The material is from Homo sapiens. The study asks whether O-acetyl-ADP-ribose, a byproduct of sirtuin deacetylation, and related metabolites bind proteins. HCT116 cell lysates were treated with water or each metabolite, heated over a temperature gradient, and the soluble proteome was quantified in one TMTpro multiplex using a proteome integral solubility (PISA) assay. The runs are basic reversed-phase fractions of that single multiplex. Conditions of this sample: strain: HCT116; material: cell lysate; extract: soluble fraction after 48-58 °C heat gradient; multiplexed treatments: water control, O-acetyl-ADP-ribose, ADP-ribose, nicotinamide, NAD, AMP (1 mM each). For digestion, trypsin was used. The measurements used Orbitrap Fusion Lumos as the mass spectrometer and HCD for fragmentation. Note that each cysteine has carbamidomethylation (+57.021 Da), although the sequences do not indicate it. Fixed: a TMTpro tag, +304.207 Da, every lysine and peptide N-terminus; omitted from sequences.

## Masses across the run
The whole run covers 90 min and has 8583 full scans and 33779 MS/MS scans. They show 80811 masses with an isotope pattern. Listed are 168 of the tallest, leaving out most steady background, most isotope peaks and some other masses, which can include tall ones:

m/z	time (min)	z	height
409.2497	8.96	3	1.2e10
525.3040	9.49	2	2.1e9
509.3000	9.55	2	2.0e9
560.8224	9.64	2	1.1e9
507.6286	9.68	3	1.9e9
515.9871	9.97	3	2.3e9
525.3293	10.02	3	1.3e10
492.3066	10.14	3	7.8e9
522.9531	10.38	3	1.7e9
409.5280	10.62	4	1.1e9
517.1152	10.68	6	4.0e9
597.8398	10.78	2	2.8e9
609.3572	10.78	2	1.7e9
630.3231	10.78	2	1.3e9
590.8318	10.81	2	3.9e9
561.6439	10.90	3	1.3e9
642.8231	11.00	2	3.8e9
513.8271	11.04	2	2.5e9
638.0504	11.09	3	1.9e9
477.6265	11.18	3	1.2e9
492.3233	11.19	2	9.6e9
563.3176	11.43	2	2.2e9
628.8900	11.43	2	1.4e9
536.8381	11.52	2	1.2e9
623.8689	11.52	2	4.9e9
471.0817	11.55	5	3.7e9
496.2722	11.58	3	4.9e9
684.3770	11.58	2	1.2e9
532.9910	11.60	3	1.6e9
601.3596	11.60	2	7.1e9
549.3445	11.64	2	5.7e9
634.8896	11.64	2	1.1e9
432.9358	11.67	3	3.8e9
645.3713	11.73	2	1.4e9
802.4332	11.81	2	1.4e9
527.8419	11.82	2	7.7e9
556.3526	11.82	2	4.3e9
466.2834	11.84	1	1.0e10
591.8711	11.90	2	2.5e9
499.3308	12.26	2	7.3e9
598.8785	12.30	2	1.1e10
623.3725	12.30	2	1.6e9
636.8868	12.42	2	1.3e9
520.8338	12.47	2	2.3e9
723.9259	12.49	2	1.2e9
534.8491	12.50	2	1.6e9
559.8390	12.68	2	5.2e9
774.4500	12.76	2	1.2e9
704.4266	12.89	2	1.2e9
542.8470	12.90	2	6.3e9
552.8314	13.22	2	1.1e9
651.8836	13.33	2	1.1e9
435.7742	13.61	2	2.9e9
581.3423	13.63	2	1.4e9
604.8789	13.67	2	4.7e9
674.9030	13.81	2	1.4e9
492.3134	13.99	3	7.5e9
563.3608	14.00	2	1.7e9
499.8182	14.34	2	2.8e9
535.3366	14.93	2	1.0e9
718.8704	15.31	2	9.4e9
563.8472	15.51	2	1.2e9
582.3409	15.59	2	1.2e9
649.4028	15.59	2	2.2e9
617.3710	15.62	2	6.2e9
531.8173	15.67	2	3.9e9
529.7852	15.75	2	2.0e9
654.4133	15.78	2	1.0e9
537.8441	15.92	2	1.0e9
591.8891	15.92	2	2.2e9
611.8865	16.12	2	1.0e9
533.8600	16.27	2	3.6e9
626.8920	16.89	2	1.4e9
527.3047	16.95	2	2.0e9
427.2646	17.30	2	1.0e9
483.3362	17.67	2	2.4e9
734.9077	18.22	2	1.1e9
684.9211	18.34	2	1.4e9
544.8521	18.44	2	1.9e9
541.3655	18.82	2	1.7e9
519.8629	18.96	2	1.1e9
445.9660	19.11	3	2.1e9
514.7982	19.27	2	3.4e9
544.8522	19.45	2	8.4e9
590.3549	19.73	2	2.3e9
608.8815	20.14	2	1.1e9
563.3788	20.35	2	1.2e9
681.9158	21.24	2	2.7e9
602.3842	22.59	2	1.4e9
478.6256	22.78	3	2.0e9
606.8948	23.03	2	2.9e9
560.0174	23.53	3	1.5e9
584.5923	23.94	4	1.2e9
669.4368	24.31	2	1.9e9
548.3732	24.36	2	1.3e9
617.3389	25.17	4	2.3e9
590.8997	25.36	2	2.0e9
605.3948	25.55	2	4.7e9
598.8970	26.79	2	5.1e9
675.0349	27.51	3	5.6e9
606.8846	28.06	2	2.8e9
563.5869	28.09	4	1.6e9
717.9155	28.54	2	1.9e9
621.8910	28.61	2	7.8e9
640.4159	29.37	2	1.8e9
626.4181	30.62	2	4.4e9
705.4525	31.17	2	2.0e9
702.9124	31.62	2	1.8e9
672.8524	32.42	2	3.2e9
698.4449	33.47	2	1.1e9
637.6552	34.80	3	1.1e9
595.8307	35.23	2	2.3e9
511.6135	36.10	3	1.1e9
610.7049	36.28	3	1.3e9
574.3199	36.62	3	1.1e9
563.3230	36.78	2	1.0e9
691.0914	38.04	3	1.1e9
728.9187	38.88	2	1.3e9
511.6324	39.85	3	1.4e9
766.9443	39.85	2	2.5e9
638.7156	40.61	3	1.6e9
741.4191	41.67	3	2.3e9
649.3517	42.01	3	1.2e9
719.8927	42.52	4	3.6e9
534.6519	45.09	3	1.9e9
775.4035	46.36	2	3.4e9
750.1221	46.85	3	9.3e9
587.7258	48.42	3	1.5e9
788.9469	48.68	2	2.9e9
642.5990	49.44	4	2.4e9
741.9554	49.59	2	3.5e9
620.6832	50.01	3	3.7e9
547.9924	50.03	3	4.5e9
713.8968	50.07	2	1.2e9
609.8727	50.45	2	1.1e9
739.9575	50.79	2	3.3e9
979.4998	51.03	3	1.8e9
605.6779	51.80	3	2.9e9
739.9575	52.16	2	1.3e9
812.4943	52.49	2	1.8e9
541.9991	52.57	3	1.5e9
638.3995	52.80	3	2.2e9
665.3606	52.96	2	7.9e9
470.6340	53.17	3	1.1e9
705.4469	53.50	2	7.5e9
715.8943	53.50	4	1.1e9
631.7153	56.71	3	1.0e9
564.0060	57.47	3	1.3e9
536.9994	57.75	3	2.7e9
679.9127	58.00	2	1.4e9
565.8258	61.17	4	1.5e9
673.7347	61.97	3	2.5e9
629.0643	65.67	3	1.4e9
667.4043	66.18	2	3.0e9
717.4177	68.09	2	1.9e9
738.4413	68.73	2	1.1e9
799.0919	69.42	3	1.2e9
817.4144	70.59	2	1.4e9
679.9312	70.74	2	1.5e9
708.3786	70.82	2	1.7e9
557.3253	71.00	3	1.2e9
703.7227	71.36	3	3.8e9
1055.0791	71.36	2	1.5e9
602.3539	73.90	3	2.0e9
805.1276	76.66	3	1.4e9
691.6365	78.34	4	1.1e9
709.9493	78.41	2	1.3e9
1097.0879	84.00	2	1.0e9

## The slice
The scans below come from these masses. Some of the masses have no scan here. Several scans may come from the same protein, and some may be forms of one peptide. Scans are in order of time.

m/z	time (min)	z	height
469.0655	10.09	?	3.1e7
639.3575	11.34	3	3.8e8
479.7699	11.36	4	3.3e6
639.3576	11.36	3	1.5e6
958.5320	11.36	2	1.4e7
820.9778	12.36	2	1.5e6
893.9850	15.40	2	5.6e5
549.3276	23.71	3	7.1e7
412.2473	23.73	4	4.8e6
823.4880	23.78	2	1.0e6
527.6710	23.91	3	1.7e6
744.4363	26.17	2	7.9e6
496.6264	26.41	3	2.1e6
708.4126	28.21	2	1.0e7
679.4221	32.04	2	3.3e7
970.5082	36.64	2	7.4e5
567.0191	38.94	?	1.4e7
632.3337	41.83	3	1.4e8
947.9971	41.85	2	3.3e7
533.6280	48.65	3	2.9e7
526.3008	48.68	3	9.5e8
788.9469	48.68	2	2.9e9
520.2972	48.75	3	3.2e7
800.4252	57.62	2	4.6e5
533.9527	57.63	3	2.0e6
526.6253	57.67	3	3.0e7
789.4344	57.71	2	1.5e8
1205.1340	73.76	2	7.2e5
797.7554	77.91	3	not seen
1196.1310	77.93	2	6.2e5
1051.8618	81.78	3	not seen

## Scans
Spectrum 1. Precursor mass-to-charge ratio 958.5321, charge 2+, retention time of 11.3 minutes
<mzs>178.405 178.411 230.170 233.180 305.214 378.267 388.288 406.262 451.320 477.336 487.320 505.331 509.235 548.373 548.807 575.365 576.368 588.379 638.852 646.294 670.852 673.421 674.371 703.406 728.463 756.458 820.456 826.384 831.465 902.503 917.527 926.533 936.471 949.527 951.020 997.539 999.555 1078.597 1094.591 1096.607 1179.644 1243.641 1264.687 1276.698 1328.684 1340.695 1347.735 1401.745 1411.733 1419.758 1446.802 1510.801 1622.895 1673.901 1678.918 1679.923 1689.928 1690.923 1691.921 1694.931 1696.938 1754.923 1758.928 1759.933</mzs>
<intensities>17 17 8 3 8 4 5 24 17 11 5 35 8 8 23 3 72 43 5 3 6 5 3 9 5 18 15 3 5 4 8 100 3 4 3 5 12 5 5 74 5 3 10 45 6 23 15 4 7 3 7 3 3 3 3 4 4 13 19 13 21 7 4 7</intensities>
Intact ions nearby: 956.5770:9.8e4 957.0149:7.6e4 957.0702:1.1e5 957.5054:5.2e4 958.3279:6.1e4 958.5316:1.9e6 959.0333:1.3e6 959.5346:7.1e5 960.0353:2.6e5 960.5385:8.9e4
Explained peaks: {"p-CH4SO(2+)": 926.533, "y7": 1096.607, "b3": 576.368, "y9-CH4SO": 1276.698, "y2": 588.379, "b2": 505.331, "b1": 406.262, "y7(2+)": 548.807, "y9": 1340.695, "b5-CH4SO": 756.458, "y1": 451.320, "b5": 820.456, "y10-CH4SO": 1347.735, "y6": 999.555, "a2": 477.336, "b10-CH4SO": 1264.687, "y3": 703.406, "tag ion": 305.214, "int PPAQD": 509.235, "a3": 548.373, "y11-CH4SO": 1446.802, "y10": 1411.733, "y9(2+)": 670.852, "b10": 1328.684, "y8-CH4SO": 1179.644, "b2-H2O": 487.320, "y4": 831.465, "b4": 673.421, "y7-H2O": 1078.597, "y9-CH4SO(2+)": 638.852, "a1": 378.267, "p-H2O(2+)": 949.527, "y5": 902.503, "b11-CH4SO": 1401.745, "int PPAQDH": 646.294, "y11": 1510.801, "y8": 1243.641}
Peptide: TVAPM[Oxidation]PPAQDHK [firm, 99%]

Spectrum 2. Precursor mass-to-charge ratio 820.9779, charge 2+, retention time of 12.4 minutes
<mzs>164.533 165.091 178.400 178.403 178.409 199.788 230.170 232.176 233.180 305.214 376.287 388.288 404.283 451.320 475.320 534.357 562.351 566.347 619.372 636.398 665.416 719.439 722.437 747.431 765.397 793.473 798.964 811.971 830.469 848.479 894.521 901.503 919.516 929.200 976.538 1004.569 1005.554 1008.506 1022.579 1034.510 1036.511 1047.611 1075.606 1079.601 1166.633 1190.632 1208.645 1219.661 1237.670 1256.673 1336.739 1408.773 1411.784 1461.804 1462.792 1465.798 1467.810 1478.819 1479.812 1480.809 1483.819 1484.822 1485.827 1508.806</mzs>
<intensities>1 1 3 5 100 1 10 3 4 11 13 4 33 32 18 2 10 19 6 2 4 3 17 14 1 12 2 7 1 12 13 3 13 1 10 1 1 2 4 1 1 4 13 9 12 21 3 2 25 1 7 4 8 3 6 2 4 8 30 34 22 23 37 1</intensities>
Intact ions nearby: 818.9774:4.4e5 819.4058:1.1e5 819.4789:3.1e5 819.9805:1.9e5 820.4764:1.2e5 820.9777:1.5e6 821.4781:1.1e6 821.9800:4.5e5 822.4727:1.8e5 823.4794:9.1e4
Explained peaks: {"b1": 404.283, "y1": 451.320, "y10": 1237.670, "b10": 1190.632, "y2": 566.347, "b2": 475.320, "y4": 722.437, "b5": 747.431, "a1": 376.287, "b9": 1075.606, "y6": 894.521, "b7": 919.516, "y9": 1166.633, "y5": 793.473, "b6": 848.479, "tag ion": 305.214, "b8": 976.538, "b3": 562.351, "y8": 1079.601, "p-H2O(2+)": 811.971, "b4": 619.372, "y3": 665.416, "y7": 1022.579, "a9": 1047.611, "b7-H2O": 901.503, "a5": 719.439, "y10-H2O": 1219.661, "a3": 534.357, "y7-H2O": 1004.569, "b6-H2O": 830.469, "y7-NH3": 1005.554}
Peptide: VASGQTAGVDK [firm, 99%]

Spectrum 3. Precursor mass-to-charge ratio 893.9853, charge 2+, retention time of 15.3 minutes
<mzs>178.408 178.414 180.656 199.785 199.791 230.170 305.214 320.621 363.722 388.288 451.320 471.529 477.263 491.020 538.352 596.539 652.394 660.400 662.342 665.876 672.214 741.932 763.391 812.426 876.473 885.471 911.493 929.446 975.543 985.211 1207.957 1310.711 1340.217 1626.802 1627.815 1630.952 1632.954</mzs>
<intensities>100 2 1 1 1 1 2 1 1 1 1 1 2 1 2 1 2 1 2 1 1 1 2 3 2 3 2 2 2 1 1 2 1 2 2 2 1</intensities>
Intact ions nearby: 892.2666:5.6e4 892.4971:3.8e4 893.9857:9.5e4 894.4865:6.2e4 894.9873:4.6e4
Explained peaks: {"y4": 812.426, "p-NH3(2+)": 885.471, "y5": 911.493, "b6": 876.473, "b2": 477.263, "b5": 763.391, "y3": 652.394, "b4": 662.342, "tag ion": 305.214, "y2": 538.352, "b7": 975.543, "y9": 1310.711, "y1": 451.320}
Peptide: GDANTIVCNSK [firm, 99%]

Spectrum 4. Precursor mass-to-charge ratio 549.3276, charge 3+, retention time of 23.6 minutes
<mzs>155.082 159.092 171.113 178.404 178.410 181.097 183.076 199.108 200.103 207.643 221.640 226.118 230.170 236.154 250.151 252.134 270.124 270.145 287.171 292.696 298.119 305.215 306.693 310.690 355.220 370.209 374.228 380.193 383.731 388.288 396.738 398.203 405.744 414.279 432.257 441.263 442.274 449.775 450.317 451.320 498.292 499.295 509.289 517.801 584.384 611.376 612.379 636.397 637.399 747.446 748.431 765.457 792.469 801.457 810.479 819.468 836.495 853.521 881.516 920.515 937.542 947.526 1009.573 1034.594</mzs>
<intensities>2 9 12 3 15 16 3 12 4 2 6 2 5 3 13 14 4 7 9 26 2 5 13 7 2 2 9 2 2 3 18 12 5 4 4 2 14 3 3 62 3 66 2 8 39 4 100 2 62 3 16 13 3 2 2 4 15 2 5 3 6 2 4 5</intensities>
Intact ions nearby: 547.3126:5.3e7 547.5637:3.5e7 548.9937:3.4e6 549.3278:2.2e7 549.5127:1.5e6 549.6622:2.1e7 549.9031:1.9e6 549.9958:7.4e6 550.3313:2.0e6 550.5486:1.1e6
Explained peaks: {"b3": 612.379, "b2": 499.295, "y1": 451.320, "y2": 637.399, "a3": 584.384, "b5-H2O(2+)": 396.738, "y3-NH3": 748.431, "int PT-H2O": 181.097, "y4": 836.495, "int PTA-H2O": 252.134, "b1": 442.274, "b3(2+)": 306.693, "b2(2+)": 250.151, "y3": 765.457, "int PT": 199.108, "int GI": 171.113, "int PTAQ": 398.203, "imm. W": 159.092, "y6(2+)": 517.801, "y2-NH3(2+)": 310.690, "int PTA": 270.145, "b1(2+)": 221.640, "y5": 937.542, "tag ion": 305.215, "b5(2+)": 405.744, "y6": 1034.594, "b6": 881.516, "a1": 414.279, "int AQ": 200.103, "y4-NH3": 819.468, "b6-H2O(2+)": 432.257, "b7": 1009.573, "y3-H2O": 747.446, "y5-NH3": 920.515, "b5-H2O": 792.469, "b5": 810.479, "b6(2+)": 441.263, "b4(2+)": 355.220, "a6": 853.521, "y6-NH3(2+)": 509.289}
Peptide: HGIPTAQWK [firm, 99%]

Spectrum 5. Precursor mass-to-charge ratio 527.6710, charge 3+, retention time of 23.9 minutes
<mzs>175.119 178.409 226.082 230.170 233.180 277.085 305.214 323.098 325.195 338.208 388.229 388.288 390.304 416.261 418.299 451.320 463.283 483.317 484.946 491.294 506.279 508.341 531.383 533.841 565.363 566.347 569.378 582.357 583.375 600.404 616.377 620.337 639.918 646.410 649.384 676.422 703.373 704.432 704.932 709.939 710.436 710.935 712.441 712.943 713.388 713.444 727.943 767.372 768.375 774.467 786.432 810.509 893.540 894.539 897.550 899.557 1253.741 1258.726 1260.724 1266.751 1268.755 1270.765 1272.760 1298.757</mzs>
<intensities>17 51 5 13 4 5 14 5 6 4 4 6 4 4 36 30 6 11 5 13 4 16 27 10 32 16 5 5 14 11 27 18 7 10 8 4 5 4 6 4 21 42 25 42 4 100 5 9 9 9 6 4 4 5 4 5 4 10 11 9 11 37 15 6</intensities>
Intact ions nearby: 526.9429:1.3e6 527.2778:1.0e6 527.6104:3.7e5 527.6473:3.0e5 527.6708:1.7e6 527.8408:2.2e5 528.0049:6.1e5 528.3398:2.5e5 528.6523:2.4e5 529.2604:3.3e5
Explained peaks: {"b1": 418.299, "y5": 616.377, "y1": 175.119, "tag ion": 305.214, "b5(2+)": 583.375, "b3(2+)": 483.317, "b4(2+)": 533.841, "b6(2+)": 639.918, "y7(2+)": 582.357, "y3": 416.261, "y6-H2O": 713.388, "a1": 390.304}
Peptide: IKDTVLQR [firm, 99%]

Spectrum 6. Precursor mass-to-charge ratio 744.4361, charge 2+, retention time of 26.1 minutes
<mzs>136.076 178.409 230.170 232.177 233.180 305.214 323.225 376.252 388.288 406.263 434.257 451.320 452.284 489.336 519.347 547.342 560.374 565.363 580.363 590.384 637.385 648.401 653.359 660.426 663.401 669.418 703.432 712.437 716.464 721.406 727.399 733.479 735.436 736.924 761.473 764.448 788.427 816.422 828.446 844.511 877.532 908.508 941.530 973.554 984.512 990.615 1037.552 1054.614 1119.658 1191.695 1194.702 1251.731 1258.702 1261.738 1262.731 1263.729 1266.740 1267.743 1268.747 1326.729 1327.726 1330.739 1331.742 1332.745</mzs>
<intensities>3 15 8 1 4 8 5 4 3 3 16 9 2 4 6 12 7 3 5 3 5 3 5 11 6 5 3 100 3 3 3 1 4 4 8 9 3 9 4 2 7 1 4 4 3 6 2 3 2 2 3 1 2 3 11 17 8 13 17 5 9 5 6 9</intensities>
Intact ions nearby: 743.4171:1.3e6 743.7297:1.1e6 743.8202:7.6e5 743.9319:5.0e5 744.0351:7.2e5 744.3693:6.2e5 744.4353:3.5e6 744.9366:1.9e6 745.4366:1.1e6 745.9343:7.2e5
Explained peaks: {"p-CH4SO(2+)": 712.437, "b1": 434.257, "b2": 547.342, "b3": 660.426, "y1": 451.320, "y4-CH4SO": 764.448, "b4": 761.473, "tag ion": 305.214, "y5-CH4SO": 877.532, "a2": 519.347, "y3-CH4SO": 663.401, "y6-CH4SO": 990.615, "y2": 580.363, "y4": 828.446, "p-H2O(2+)": 735.436, "b6-CH4SO": 973.554, "y5": 941.530, "y6": 1054.614, "y3": 727.399, "a1": 406.263, "b6": 1037.552, "b5-CH4SO": 844.511, "a4": 733.479, "b5": 908.508}
Peptide: EILTM[Oxidation]EK [firm, 99%]

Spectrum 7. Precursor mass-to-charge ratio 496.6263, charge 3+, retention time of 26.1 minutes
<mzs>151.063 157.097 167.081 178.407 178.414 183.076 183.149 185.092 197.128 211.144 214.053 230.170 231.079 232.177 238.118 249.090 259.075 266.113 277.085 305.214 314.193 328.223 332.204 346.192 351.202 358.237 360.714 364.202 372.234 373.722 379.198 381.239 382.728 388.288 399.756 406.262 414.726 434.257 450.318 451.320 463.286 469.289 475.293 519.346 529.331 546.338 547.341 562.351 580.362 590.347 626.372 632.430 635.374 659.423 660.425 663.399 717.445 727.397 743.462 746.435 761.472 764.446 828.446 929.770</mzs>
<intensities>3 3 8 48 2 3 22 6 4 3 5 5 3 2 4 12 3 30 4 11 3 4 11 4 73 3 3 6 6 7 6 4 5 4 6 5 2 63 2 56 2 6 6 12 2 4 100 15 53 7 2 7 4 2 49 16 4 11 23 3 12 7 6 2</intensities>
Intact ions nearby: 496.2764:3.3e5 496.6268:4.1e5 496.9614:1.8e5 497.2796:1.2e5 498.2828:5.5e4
Same neutral mass as scan 6, in a different charge state and at about the same time. Recurring here: scan 6's b1, b2, b3, b4, y1, y2, y3 and y4.
Explained peaks: {"b2": 547.341, "b1": 434.257, "y1": 451.320, "y2": 580.362, "b3": 660.425, "b4-H2O": 743.462, "y3-CH4SO": 663.399, "y2-H2O": 562.351, "a2": 519.346, "int TM[Oxidation]": 249.090, "b4": 761.472, "tag ion": 305.214, "y3": 727.397, "y3-CH4SO(2+)": 332.204, "a3": 632.430, "y4-CH4SO": 764.446, "p-CH4SO(3+)": 475.293, "y4": 828.446, "y3(2+)": 364.202, "a1": 406.262, "y4-CH4SO(2+)": 382.728, "int ILT": 328.223, "int M[Oxidation]E": 277.085, "int TM[Oxidation]-H2O": 231.079, "int M[Oxidation]E-H2O": 259.075, "b2-H2O": 529.331, "y4(2+)": 414.726}
Peptide: EILTM[Oxidation]EK [firm, 99%]

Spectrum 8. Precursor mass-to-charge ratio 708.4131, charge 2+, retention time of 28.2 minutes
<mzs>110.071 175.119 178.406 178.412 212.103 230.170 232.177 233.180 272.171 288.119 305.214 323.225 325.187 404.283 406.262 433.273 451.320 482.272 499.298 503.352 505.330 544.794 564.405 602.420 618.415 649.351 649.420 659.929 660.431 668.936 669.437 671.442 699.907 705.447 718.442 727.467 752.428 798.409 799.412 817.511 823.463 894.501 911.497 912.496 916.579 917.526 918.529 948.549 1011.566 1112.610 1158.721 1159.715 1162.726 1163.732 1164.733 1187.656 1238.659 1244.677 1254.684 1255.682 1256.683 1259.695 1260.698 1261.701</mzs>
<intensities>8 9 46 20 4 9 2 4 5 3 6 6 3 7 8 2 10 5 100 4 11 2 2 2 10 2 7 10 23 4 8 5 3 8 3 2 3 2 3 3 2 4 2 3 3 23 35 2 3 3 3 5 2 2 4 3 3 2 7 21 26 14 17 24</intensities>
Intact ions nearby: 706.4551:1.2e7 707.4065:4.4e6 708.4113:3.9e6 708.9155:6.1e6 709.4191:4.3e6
Explained peaks: {"y4": 499.298, "b6": 917.526, "b2": 505.330, "b3": 618.415, "y1": 175.119, "b1": 406.262, "b4": 705.447, "tag ion": 305.214, "y4-NH3": 482.272, "int PNL": 325.187, "y7": 798.409, "y8": 911.497}
Peptide: TVISPDPNLR [firm, 99%]

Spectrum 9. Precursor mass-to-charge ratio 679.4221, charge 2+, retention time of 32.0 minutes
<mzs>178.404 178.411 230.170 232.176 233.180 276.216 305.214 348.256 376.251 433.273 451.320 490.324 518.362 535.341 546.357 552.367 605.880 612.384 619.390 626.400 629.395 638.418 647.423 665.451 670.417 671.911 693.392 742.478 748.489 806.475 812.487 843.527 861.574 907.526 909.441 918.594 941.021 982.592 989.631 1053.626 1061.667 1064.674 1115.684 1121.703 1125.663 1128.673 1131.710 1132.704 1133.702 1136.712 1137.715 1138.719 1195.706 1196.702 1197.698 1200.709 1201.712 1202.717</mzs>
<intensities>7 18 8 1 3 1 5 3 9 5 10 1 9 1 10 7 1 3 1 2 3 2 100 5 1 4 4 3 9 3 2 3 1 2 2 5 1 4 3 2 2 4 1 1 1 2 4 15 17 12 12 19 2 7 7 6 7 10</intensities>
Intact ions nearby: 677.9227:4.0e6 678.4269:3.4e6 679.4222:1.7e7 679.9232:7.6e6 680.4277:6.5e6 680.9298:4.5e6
Explained peaks: {"p-CH4SO(2+)": 647.423, "y1": 451.320, "b3": 546.357, "a3": 518.362, "b1": 376.251, "y4-CH4SO": 748.489, "y2": 552.367, "b2": 433.273, "tag ion": 305.214, "y6-CH4SO": 918.594, "y3": 665.451, "b4": 693.392, "y6": 982.592, "b4-CH4SO": 629.395, "b5-CH4SO": 742.478, "a1": 348.256, "b6-CH4SO": 843.527, "b5": 806.475, "y4": 812.487, "b6": 907.526, "y2-NH3": 535.341, "p-H2O(2+)": 670.417, "y5-CH4SO": 861.574}
Peptide: AGIM[Oxidation]LTK [firm, 99%]

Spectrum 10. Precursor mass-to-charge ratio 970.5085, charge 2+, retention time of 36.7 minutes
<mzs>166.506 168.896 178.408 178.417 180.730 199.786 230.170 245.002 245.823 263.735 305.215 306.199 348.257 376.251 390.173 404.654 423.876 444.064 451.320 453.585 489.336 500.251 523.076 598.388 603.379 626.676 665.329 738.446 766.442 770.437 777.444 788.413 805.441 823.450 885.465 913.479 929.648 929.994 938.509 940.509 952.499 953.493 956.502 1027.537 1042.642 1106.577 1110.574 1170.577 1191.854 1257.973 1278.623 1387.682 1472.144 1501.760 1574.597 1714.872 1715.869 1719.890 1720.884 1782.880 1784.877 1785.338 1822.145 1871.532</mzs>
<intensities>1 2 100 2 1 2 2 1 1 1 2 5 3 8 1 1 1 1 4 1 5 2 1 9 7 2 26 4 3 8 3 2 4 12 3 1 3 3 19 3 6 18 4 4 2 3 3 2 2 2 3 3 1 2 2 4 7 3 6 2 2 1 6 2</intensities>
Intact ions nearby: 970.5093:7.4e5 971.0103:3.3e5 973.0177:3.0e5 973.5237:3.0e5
Explained peaks: {"p-CH4SO(2+)": 938.509, "y2": 598.388, "y4": 770.437, "b1": 376.251, "b3": 603.379, "b2": 489.336, "a4": 738.446, "y6": 956.502, "y7": 1027.537, "y1": 451.320, "a1": 348.257, "b8-CH4SO": 1106.577, "y10-CH4SO": 1387.682, "b4": 766.442, "b10-CH4SO": 1278.623, "y8-CH4SO": 1110.574, "y5": 885.465, "b8": 1170.577, "tag ion": 305.215, "b5": 913.479}
Peptide: AINYM[Oxidation]AADGDFK [firm, 99%]

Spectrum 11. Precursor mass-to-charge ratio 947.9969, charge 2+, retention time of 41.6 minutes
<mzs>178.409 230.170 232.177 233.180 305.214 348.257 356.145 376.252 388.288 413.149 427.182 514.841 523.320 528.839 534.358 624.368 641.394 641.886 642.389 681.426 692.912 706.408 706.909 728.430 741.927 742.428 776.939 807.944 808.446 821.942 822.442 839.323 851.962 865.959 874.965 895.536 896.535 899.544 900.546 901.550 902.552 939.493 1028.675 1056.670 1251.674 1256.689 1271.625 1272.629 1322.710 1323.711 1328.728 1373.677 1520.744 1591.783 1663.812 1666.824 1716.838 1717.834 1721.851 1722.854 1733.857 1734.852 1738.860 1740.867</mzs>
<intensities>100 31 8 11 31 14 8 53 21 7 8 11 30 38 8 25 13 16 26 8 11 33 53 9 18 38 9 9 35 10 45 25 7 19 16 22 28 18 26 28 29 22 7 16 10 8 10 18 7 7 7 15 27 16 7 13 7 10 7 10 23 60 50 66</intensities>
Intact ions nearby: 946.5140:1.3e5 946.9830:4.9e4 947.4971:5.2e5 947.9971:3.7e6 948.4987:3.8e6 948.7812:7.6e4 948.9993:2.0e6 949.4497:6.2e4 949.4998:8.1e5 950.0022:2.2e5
Explained peaks: {"b1": 376.252, "b7(2+)+i": 706.909, "b7(2+)": 706.408, "tag ion": 305.214, "b2": 523.320, "b3": 624.368, "y7": 839.323, "b8(2+)": 741.927, "b6(2+)": 641.886, "b4": 1056.670, "a1": 348.257, "b9(2+)": 821.942, "y8": 1271.625, "int PEE": 356.145, "int PEEA": 427.182, "int FTK": 681.426, "y3": 413.149, "a4": 1028.675}
Peptide: AFTKPEEACSF [firm, 99%]

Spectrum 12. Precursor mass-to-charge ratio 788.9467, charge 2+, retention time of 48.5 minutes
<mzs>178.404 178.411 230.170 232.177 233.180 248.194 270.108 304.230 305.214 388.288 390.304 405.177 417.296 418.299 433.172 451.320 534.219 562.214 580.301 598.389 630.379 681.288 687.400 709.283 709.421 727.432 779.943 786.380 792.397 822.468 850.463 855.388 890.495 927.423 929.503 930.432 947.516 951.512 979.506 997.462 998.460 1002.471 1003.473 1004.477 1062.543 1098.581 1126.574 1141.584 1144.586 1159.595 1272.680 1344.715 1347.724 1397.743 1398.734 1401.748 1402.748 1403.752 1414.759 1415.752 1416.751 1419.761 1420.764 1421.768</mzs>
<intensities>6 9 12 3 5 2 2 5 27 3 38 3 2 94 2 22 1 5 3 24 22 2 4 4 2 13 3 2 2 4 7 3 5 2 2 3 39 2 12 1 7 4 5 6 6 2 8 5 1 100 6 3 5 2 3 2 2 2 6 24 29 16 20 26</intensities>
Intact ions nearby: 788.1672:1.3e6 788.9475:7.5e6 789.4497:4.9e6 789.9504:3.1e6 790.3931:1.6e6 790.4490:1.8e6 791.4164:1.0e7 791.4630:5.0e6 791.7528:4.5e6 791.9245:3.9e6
Explained peaks: {"y7": 1159.595, "b1": 418.299, "y5": 947.516, "a1": 390.304, "tag ion": 305.214, "y2": 598.389, "b3": 630.379, "y1": 451.320, "y3": 727.432, "b6": 979.506, "b7": 1126.574, "b5": 850.463, "y6": 1062.543, "y7-H2O": 1141.584, "int PDGYE": 562.214, "y4": 890.495, "int PDGYEF": 709.283, "a5": 822.468, "b4": 687.400, "y7(2+)": 580.301, "p-H2O(2+)": 779.943, "y3-H2O": 709.421, "int PDGY": 433.172, "a7": 1098.581, "int PDG": 270.108, "a6": 951.512, "y5-H2O": 929.503}
Peptide: LPDGYEFK [firm, 99%]

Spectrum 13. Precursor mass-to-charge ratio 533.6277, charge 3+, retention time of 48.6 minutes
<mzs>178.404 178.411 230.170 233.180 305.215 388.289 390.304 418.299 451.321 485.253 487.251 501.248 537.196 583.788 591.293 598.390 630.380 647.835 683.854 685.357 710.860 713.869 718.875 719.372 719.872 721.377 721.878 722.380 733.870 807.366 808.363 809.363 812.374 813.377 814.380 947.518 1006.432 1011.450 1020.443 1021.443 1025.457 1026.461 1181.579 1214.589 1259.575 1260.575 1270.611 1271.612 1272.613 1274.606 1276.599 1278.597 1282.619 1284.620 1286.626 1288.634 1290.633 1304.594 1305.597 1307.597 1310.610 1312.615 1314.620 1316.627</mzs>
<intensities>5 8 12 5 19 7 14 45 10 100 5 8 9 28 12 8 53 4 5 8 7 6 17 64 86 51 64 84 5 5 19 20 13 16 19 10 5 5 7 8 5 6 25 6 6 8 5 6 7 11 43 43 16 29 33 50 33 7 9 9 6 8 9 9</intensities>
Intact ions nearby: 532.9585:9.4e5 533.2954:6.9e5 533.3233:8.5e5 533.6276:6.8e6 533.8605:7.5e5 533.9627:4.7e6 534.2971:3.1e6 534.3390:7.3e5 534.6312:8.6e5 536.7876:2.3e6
Compared with scan 12, the neutral mass is about 21.98 Da heavier. The peaks in common include scan 12's b1, b3, y1 and y2. Moved by the same mass, divided by the ion's charge: that scan's y7 to 1181.579, y7(2+) to 591.293.
Explained peaks: {"y5(2+)": 485.253, "b3": 630.380, "b1": 418.299, "y7": 1181.579, "tag ion": 305.215, "a1": 390.304, "y7(2+)": 591.293, "y1": 451.321, "y2": 598.390}
Peptide: LPDGYEFK plus a sodium ion in place of a proton (+21.982 Da), site not determined [good, 90%]

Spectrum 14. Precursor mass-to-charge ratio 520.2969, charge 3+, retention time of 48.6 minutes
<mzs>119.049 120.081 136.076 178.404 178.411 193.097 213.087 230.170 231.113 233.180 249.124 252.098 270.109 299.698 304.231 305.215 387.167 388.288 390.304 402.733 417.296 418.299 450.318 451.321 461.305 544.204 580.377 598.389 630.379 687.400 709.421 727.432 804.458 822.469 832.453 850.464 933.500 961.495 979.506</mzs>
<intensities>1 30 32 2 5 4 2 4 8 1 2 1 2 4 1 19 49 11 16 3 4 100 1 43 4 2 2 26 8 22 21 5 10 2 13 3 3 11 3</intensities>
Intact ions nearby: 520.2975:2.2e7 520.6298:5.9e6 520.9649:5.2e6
Compared with scan 12, the neutral mass is about 18.01 Da lighter. Shared peaks include that scan's b1, b3, b4, b5, y1 and y2. Moved by the same mass: scan 12's b6 to 961.495, y3 to 709.421.
Explained peaks: {"b1": 418.299, "y1": 451.321, "imm. Y": 136.076, "imm. F": 120.081, "y2": 598.389, "b4": 687.400, "y3": 709.421, "tag ion": 305.215, "a1": 390.304, "b5-H2O": 832.453, "b6": 961.495, "b3": 630.379, "y2(2+)": 299.698, "b5": 850.464, "a6": 933.500, "int PD": 213.087, "int PDG": 270.109, "y2-H2O": 580.377, "int PDGYE[Dehydrated]": 544.204, "a5": 822.469}
Peptide: LPDGYE[Dehydrated]FK [fair, 70%]

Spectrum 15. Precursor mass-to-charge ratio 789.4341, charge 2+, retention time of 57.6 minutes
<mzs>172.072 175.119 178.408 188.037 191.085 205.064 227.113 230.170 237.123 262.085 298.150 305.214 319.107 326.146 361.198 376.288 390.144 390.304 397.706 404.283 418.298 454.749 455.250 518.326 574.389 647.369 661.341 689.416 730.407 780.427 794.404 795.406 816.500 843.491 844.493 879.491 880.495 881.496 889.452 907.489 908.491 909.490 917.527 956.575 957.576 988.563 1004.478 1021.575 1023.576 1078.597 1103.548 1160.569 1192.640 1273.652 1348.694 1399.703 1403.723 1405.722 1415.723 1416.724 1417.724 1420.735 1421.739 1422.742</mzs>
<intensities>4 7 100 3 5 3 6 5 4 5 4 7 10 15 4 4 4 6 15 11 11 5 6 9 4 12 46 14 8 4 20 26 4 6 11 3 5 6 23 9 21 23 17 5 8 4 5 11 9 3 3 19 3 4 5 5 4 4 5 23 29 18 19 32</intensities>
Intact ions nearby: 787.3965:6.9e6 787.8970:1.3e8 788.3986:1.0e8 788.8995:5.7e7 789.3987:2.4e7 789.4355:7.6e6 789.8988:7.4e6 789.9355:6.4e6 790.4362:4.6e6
Explained peaks: {"y5": 661.341, "y7": 889.452, "y10": 1160.569, "b6": 917.527, "b4": 689.416, "b1": 418.298, "y1": 175.119, "tag ion": 305.214, "a1": 390.304, "y8": 1004.478, "p-H2O(2+)": 780.427, "b3": 574.389, "b7": 988.563, "y2": 361.198, "y9": 1103.548}
Peptide: LGVDLDAQTWR [firm, 99%]

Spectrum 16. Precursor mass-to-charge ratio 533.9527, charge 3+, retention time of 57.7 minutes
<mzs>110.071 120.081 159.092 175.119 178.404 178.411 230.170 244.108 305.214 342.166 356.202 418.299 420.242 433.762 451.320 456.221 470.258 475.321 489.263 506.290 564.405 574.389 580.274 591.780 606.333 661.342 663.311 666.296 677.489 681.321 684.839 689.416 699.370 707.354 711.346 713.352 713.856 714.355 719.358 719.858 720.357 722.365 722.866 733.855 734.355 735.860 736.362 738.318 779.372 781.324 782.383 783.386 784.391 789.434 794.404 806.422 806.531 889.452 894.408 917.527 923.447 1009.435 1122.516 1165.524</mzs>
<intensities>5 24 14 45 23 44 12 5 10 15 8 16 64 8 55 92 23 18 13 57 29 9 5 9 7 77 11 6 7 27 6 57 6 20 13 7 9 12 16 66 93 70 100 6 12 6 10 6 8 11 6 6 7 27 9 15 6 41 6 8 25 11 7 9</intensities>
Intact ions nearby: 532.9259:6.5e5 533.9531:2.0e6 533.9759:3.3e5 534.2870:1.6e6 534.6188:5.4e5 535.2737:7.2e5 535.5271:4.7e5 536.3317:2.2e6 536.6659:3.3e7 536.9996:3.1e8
Compared with scan 15, this peptide measures about 21.98 Da heavier. Recurring here: that scan's b1, b3, b4, y1 and y5.
Explained peaks: {"y7(2+)": 456.221, "y5": 661.342, "b4": 689.416, "y1": 175.119, "b2": 475.321, "b1": 418.299, "imm. W": 159.092, "y6-NH3": 781.324, "y8-NH3": 1009.435, "tag ion": 305.214, "y10-NH3": 1165.524, "b3": 574.389, "y10(2+)": 591.780, "y7-NH3": 894.408}
Peptide: LGVDLDAQTWR plus a sodium ion in place of a proton (+21.982 Da), site not determined [good, 90%]

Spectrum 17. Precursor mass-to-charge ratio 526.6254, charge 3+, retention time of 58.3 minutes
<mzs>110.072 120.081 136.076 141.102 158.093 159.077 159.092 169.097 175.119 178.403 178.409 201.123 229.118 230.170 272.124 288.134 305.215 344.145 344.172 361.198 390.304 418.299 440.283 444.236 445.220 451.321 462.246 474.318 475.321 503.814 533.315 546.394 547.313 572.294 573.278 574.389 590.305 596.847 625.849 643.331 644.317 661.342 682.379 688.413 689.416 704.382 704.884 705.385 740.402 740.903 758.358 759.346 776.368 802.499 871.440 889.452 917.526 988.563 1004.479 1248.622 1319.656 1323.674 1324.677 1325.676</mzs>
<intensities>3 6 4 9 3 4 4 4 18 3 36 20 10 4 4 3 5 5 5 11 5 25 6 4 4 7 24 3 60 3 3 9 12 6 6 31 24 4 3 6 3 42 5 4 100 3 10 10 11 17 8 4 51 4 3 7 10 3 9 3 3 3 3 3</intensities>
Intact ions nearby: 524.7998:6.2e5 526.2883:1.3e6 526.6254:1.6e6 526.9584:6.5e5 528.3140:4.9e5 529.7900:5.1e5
Same neutral mass as scan 15, in a different charge state. Shared peaks include scan 15's b4, b6, b7, y1, y2, y5, y7 and y8.
Explained peaks: {"b4": 689.416, "b2": 475.321, "y6": 776.368, "y5": 661.342, "b3": 574.389, "b1": 418.299, "y4": 590.305, "y3": 462.246, "int DL-CO": 201.123, "y1": 175.119, "y2": 361.198, "int DL": 229.118, "b6": 917.526, "y8": 1004.479, "a3": 546.394, "y6-H2O": 758.358, "y7": 889.452, "y4-NH3": 573.278, "y5-H2O": 643.331, "y4-H2O": 572.294, "int DLD": 344.145, "a1": 390.304, "y2-NH3": 344.172, "tag ion": 305.215, "int GVD": 272.124, "y6-NH3": 759.346, "y3-H2O": 444.236, "imm. W": 159.092, "y3-NH3": 445.220, "b5": 802.499, "y5-NH3": 644.317, "int TW": 288.134, "y7-H2O": 871.440, "y1-NH3": 158.093, "b7": 988.563}
Peptide: LGVDLDAQTWR [firm, 99%]

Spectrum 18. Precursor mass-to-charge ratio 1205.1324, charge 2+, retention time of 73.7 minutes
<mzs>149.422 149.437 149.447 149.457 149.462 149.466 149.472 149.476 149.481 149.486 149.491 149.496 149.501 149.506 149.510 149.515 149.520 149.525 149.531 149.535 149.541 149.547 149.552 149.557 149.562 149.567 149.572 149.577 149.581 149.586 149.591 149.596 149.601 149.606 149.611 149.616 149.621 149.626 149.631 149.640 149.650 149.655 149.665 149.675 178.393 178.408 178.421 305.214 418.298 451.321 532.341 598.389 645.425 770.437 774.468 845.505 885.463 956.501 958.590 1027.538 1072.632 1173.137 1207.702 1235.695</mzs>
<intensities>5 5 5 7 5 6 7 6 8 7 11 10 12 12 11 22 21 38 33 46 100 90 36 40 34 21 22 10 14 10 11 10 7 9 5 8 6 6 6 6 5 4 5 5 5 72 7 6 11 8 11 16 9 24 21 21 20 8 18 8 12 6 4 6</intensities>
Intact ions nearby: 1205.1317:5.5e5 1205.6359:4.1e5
Compared with scan 10, this peptide measures about 469.25 Da heavier. The peaks in common include scan 10's y1, y2, y4, y5, y6 and y7. Moved by the same mass: scan 10's b1 to 845.505 (b5 here), b2 to 958.590 (b6 here), b3 to 1072.632 (b7 here), b4 to 1235.695 (b8 here).
Explained peaks: {"y4": 770.437, "b5": 845.505, "b4": 774.468, "y5": 885.463, "b6": 958.590, "y2": 598.389, "b7": 1072.632, "b1": 418.298, "b2": 532.341, "b3": 645.425, "y6": 956.501, "y1": 451.321, "y7": 1027.538, "p-CH4SO(2+)": 1173.137, "tag ion": 305.214, "b8": 1235.695, "a8": 1207.702}
Peptide: LNLEAINYM[Oxidation]AADGDFK [firm, 99%]

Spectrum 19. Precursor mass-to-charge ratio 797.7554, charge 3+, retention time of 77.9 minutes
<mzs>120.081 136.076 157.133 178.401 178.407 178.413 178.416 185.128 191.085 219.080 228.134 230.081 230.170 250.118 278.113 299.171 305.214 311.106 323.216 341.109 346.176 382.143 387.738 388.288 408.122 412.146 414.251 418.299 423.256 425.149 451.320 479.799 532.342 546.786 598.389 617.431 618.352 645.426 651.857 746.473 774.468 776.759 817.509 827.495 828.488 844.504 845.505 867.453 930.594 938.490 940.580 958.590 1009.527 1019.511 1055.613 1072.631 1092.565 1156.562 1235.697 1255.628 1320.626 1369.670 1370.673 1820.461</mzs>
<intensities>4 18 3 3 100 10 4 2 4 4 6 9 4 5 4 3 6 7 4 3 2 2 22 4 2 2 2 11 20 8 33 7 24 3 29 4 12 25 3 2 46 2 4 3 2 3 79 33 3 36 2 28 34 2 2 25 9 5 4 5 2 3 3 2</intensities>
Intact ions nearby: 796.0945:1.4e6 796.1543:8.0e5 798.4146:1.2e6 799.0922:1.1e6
Against scan 18, this peptide measures about 18.01 Da lighter. Shared peaks include that scan's b3, b4, b5, b6, b7, b8, y1 and y2. Shifted by that mass: that scan's y5 to 867.453, y6 to 938.490, y7 to 1009.527.
Explained peaks: {"b5": 845.505, "b4": 774.468, "y6": 938.490, "y7": 1009.527, "y1": 451.320, "y5": 867.453, "y2": 598.389, "b6": 958.590, "b3": 645.426, "b7": 1072.631, "b2": 532.342, "imm. Y": 136.076, "b1": 418.299, "y8-CH4SO": 1092.565, "int NYM[Oxidation]": 425.149, "int YM[Oxidation]": 311.106, "tag ion": 305.214, "int NL": 228.134, "y8": 1156.562, "int NY-CO": 250.118, "y9-CH4SO": 1255.628, "int M[Oxidation]A-CO": 191.085, "a5": 817.509, "int NY": 278.113, "a3": 617.431, "int M[Oxidation]A": 219.080, "b8": 1235.697, "imm. F": 120.081, "y10-CH4SO+i": 1370.673, "b5-H2O": 827.495, "int AIN": 299.171, "y10-CH4SO": 1369.670, "a6": 930.594, "int AD[Dehydrated]GD": 341.109, "int AI-CO": 157.133, "a4": 746.473, "b7-NH3": 1055.613, "int YM[Oxidation]A": 382.143, "int AI": 185.128, "b6-H2O": 940.580}
Peptide: LNLEAINYM[Oxidation]AAD[Dehydrated]GDFK [tentative, 50%]; else LNLEAINYM[Oxidation]AADGD[Dehydrated]FK [speculative, 35%]
These differ only in where the modification sits.

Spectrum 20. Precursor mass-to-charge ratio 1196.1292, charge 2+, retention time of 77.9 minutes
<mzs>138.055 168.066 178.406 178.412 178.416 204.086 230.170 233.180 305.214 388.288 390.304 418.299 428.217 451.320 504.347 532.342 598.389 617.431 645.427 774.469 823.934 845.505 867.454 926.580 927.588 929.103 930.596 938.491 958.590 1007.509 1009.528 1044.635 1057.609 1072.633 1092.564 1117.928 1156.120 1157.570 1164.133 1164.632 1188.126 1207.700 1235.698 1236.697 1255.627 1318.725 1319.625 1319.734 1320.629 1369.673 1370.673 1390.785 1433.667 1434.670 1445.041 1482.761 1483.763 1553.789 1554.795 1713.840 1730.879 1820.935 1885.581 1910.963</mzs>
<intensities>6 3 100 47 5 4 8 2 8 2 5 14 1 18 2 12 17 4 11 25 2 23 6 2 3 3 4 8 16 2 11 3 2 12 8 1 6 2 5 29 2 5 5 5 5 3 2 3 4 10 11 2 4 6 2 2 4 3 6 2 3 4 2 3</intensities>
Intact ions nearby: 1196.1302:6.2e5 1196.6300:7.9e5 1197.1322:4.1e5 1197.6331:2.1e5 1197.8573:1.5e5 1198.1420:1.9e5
Explained peaks: {"b4": 774.469, "b5": 845.505, "y1": 451.320, "y2": 598.389, "b6": 958.590, "b1": 418.299, "b2": 532.342, "b7": 1072.633, "y10-CH4SO+i": 1370.673, "y7": 1009.528, "b3": 645.427, "y10-CH4SO": 1369.673, "y8-CH4SO": 1092.564, "y6": 938.491, "tag ion": 305.214, "y5": 867.454, "y10+i": 1434.670, "y12-CH4SO+i": 1554.795, "b8+i": 1236.697, "b8": 1235.698, "a1": 390.304, "p-CH4SO(2+)": 1164.133, "a8": 1207.700, "y9-CH4SO": 1255.627, "a3": 617.431, "a6": 930.596, "y9+i": 1320.629, "y10": 1433.667, "y12-CH4SO": 1553.789, "a7": 1044.635, "b9-CH4SO+i": 1319.734, "b9-CH4SO": 1318.725, "y9": 1319.625, "y11-CH4SO": 1482.761, "a2": 504.347, "int NLEA": 428.217}
Peptide: LNLEAINYM[Oxidation]AAD[Dehydrated]GDFK [tentative, 50%]; else LNLEAINYM[Oxidation]AADGD[Dehydrated]FK [tentative, 40%]
These differ only in where the modification sits.

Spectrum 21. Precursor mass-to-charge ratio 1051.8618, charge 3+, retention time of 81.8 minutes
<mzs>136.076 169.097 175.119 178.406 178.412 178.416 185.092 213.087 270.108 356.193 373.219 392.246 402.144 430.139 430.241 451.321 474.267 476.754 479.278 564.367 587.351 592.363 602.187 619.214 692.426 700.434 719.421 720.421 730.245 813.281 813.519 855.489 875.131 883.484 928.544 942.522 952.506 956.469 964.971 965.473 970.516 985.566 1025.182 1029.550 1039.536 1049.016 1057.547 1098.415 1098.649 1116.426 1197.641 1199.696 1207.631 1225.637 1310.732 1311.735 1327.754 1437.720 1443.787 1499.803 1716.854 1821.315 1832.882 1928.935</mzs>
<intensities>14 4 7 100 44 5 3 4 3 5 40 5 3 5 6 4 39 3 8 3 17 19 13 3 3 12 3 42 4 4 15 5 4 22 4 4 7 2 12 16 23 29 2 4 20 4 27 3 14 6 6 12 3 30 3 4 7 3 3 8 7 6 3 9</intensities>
Explained peaks: {"b4": 720.421, "y3": 373.219, "y4": 474.267, "b9": 1225.637, "y9": 985.566, "b7": 1057.547, "b6": 970.516, "b5": 883.484, "b7-H2O": 1039.536, "b3": 592.363, "y5": 587.351, "y18(2+)+i": 965.473, "y7": 813.519, "y10": 1098.649, "imm. Y": 136.076, "int PDGCGD": 602.187, "y6": 700.434, "y11": 1199.696, "y18(2+)": 964.971, "y18": 1928.935, "b2": 479.278, "y14": 1499.803, "y12": 1327.754, "y16": 1716.854, "y1": 175.119, "b6-H2O": 952.506, "a9": 1197.641, "b1": 392.246, "y3-NH3": 356.193, "int PDGC": 430.139, "a5": 855.489, "a7": 1029.550, "y8": 928.544, "int PD": 213.087, "y20(2+)": 1049.016, "y12-NH3+i": 1311.735, "a6": 942.522, "int PA": 169.097, "int SP": 185.092, "int PDG": 270.108, "y12-NH3": 1310.732, "a4": 692.426, "a3": 564.367, "b9-H2O": 1207.631, "b11": 1437.720}
Peptide: SSLQYSSPAPDGCGDQTLGDLLLTPTR [firm, 99%]

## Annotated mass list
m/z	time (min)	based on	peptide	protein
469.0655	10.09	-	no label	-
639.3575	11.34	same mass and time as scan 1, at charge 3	TVAPM[Oxidation]PPAQDHK	GART
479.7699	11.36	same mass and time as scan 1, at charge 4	TVAPM[Oxidation]PPAQDHK	GART
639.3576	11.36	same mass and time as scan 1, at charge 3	TVAPM[Oxidation]PPAQDHK	GART
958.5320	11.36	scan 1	TVAPM[Oxidation]PPAQDHK	GART
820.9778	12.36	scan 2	VASGQTAGVDK	EML3
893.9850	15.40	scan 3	GDANTIVCNSK	LGALS1
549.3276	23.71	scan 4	HGIPTAQWK	GART
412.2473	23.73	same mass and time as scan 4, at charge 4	HGIPTAQWK	GART
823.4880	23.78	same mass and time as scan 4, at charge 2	HGIPTAQWK	GART
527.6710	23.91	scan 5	IKDTVLQR	GART
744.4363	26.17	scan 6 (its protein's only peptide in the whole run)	EILTM[Oxidation]EK	SPC24 (rests on one peptide)
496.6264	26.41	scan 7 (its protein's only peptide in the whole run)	EILTM[Oxidation]EK	SPC24 (rests on one peptide)
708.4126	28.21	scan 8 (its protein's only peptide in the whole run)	TVISPDPNLR	POLR3A (rests on one peptide)
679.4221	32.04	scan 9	AGIM[Oxidation]LTK	GART
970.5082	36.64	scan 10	AINYM[Oxidation]AADGDFK	LGALS1
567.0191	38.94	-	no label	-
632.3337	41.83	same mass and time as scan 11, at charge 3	AFTKPEEACSF	GART
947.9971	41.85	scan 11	AFTKPEEACSF	GART
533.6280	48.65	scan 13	LPDGYEFK with a sodium ion in place of a proton (+21.982 Da); the site is not settled	LGALS1
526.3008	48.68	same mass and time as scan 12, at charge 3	LPDGYEFK	LGALS1
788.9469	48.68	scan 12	LPDGYEFK	LGALS1
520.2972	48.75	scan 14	LPDGYE[Dehydrated]FK (uncertain)	LGALS1, if the peptide is right
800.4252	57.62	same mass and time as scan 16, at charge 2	LGVDLDAQTWR with a sodium ion in place of a proton (+21.982 Da) (unlocalised)	GART
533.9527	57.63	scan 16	LGVDLDAQTWR + a sodium ion in place of a proton (+21.982 Da) (site open)	GART
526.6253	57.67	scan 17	LGVDLDAQTWR	GART
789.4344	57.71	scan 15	LGVDLDAQTWR	GART
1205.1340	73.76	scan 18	LNLEAINYM[Oxidation]AADGDFK	LGALS1
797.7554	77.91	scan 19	LNLEAINYM[Oxidation]AAD[Dehydrated]GDFK (site uncertain)	LGALS1
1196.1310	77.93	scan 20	LNLEAINYM[Oxidation]AAD[Dehydrated]GDFK (site uncertain)	LGALS1
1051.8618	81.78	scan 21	SSLQYSSPAPDGCGDQTLGDLLLTPTR	GART

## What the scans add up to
- Scans 1, 4, 5, 9, 11, 15, 16, 17 and 21: 7 peptides of Trifunctional purine biosynthetic protein adenosine-3 (GART, P22102). These scans cover residues 117-136, 208-219, 250-257, 275-281, 634-660 and 698-708 of its 1010 residues.
- Scans 3, 10, 12, 13, 18, 19 and 20: 4 peptides of Galectin-1 (LGALS1, P09382). These scans cover residues 54-64, 101-108 and 113-128 of its 135 residues. Scan 14 may belong here too.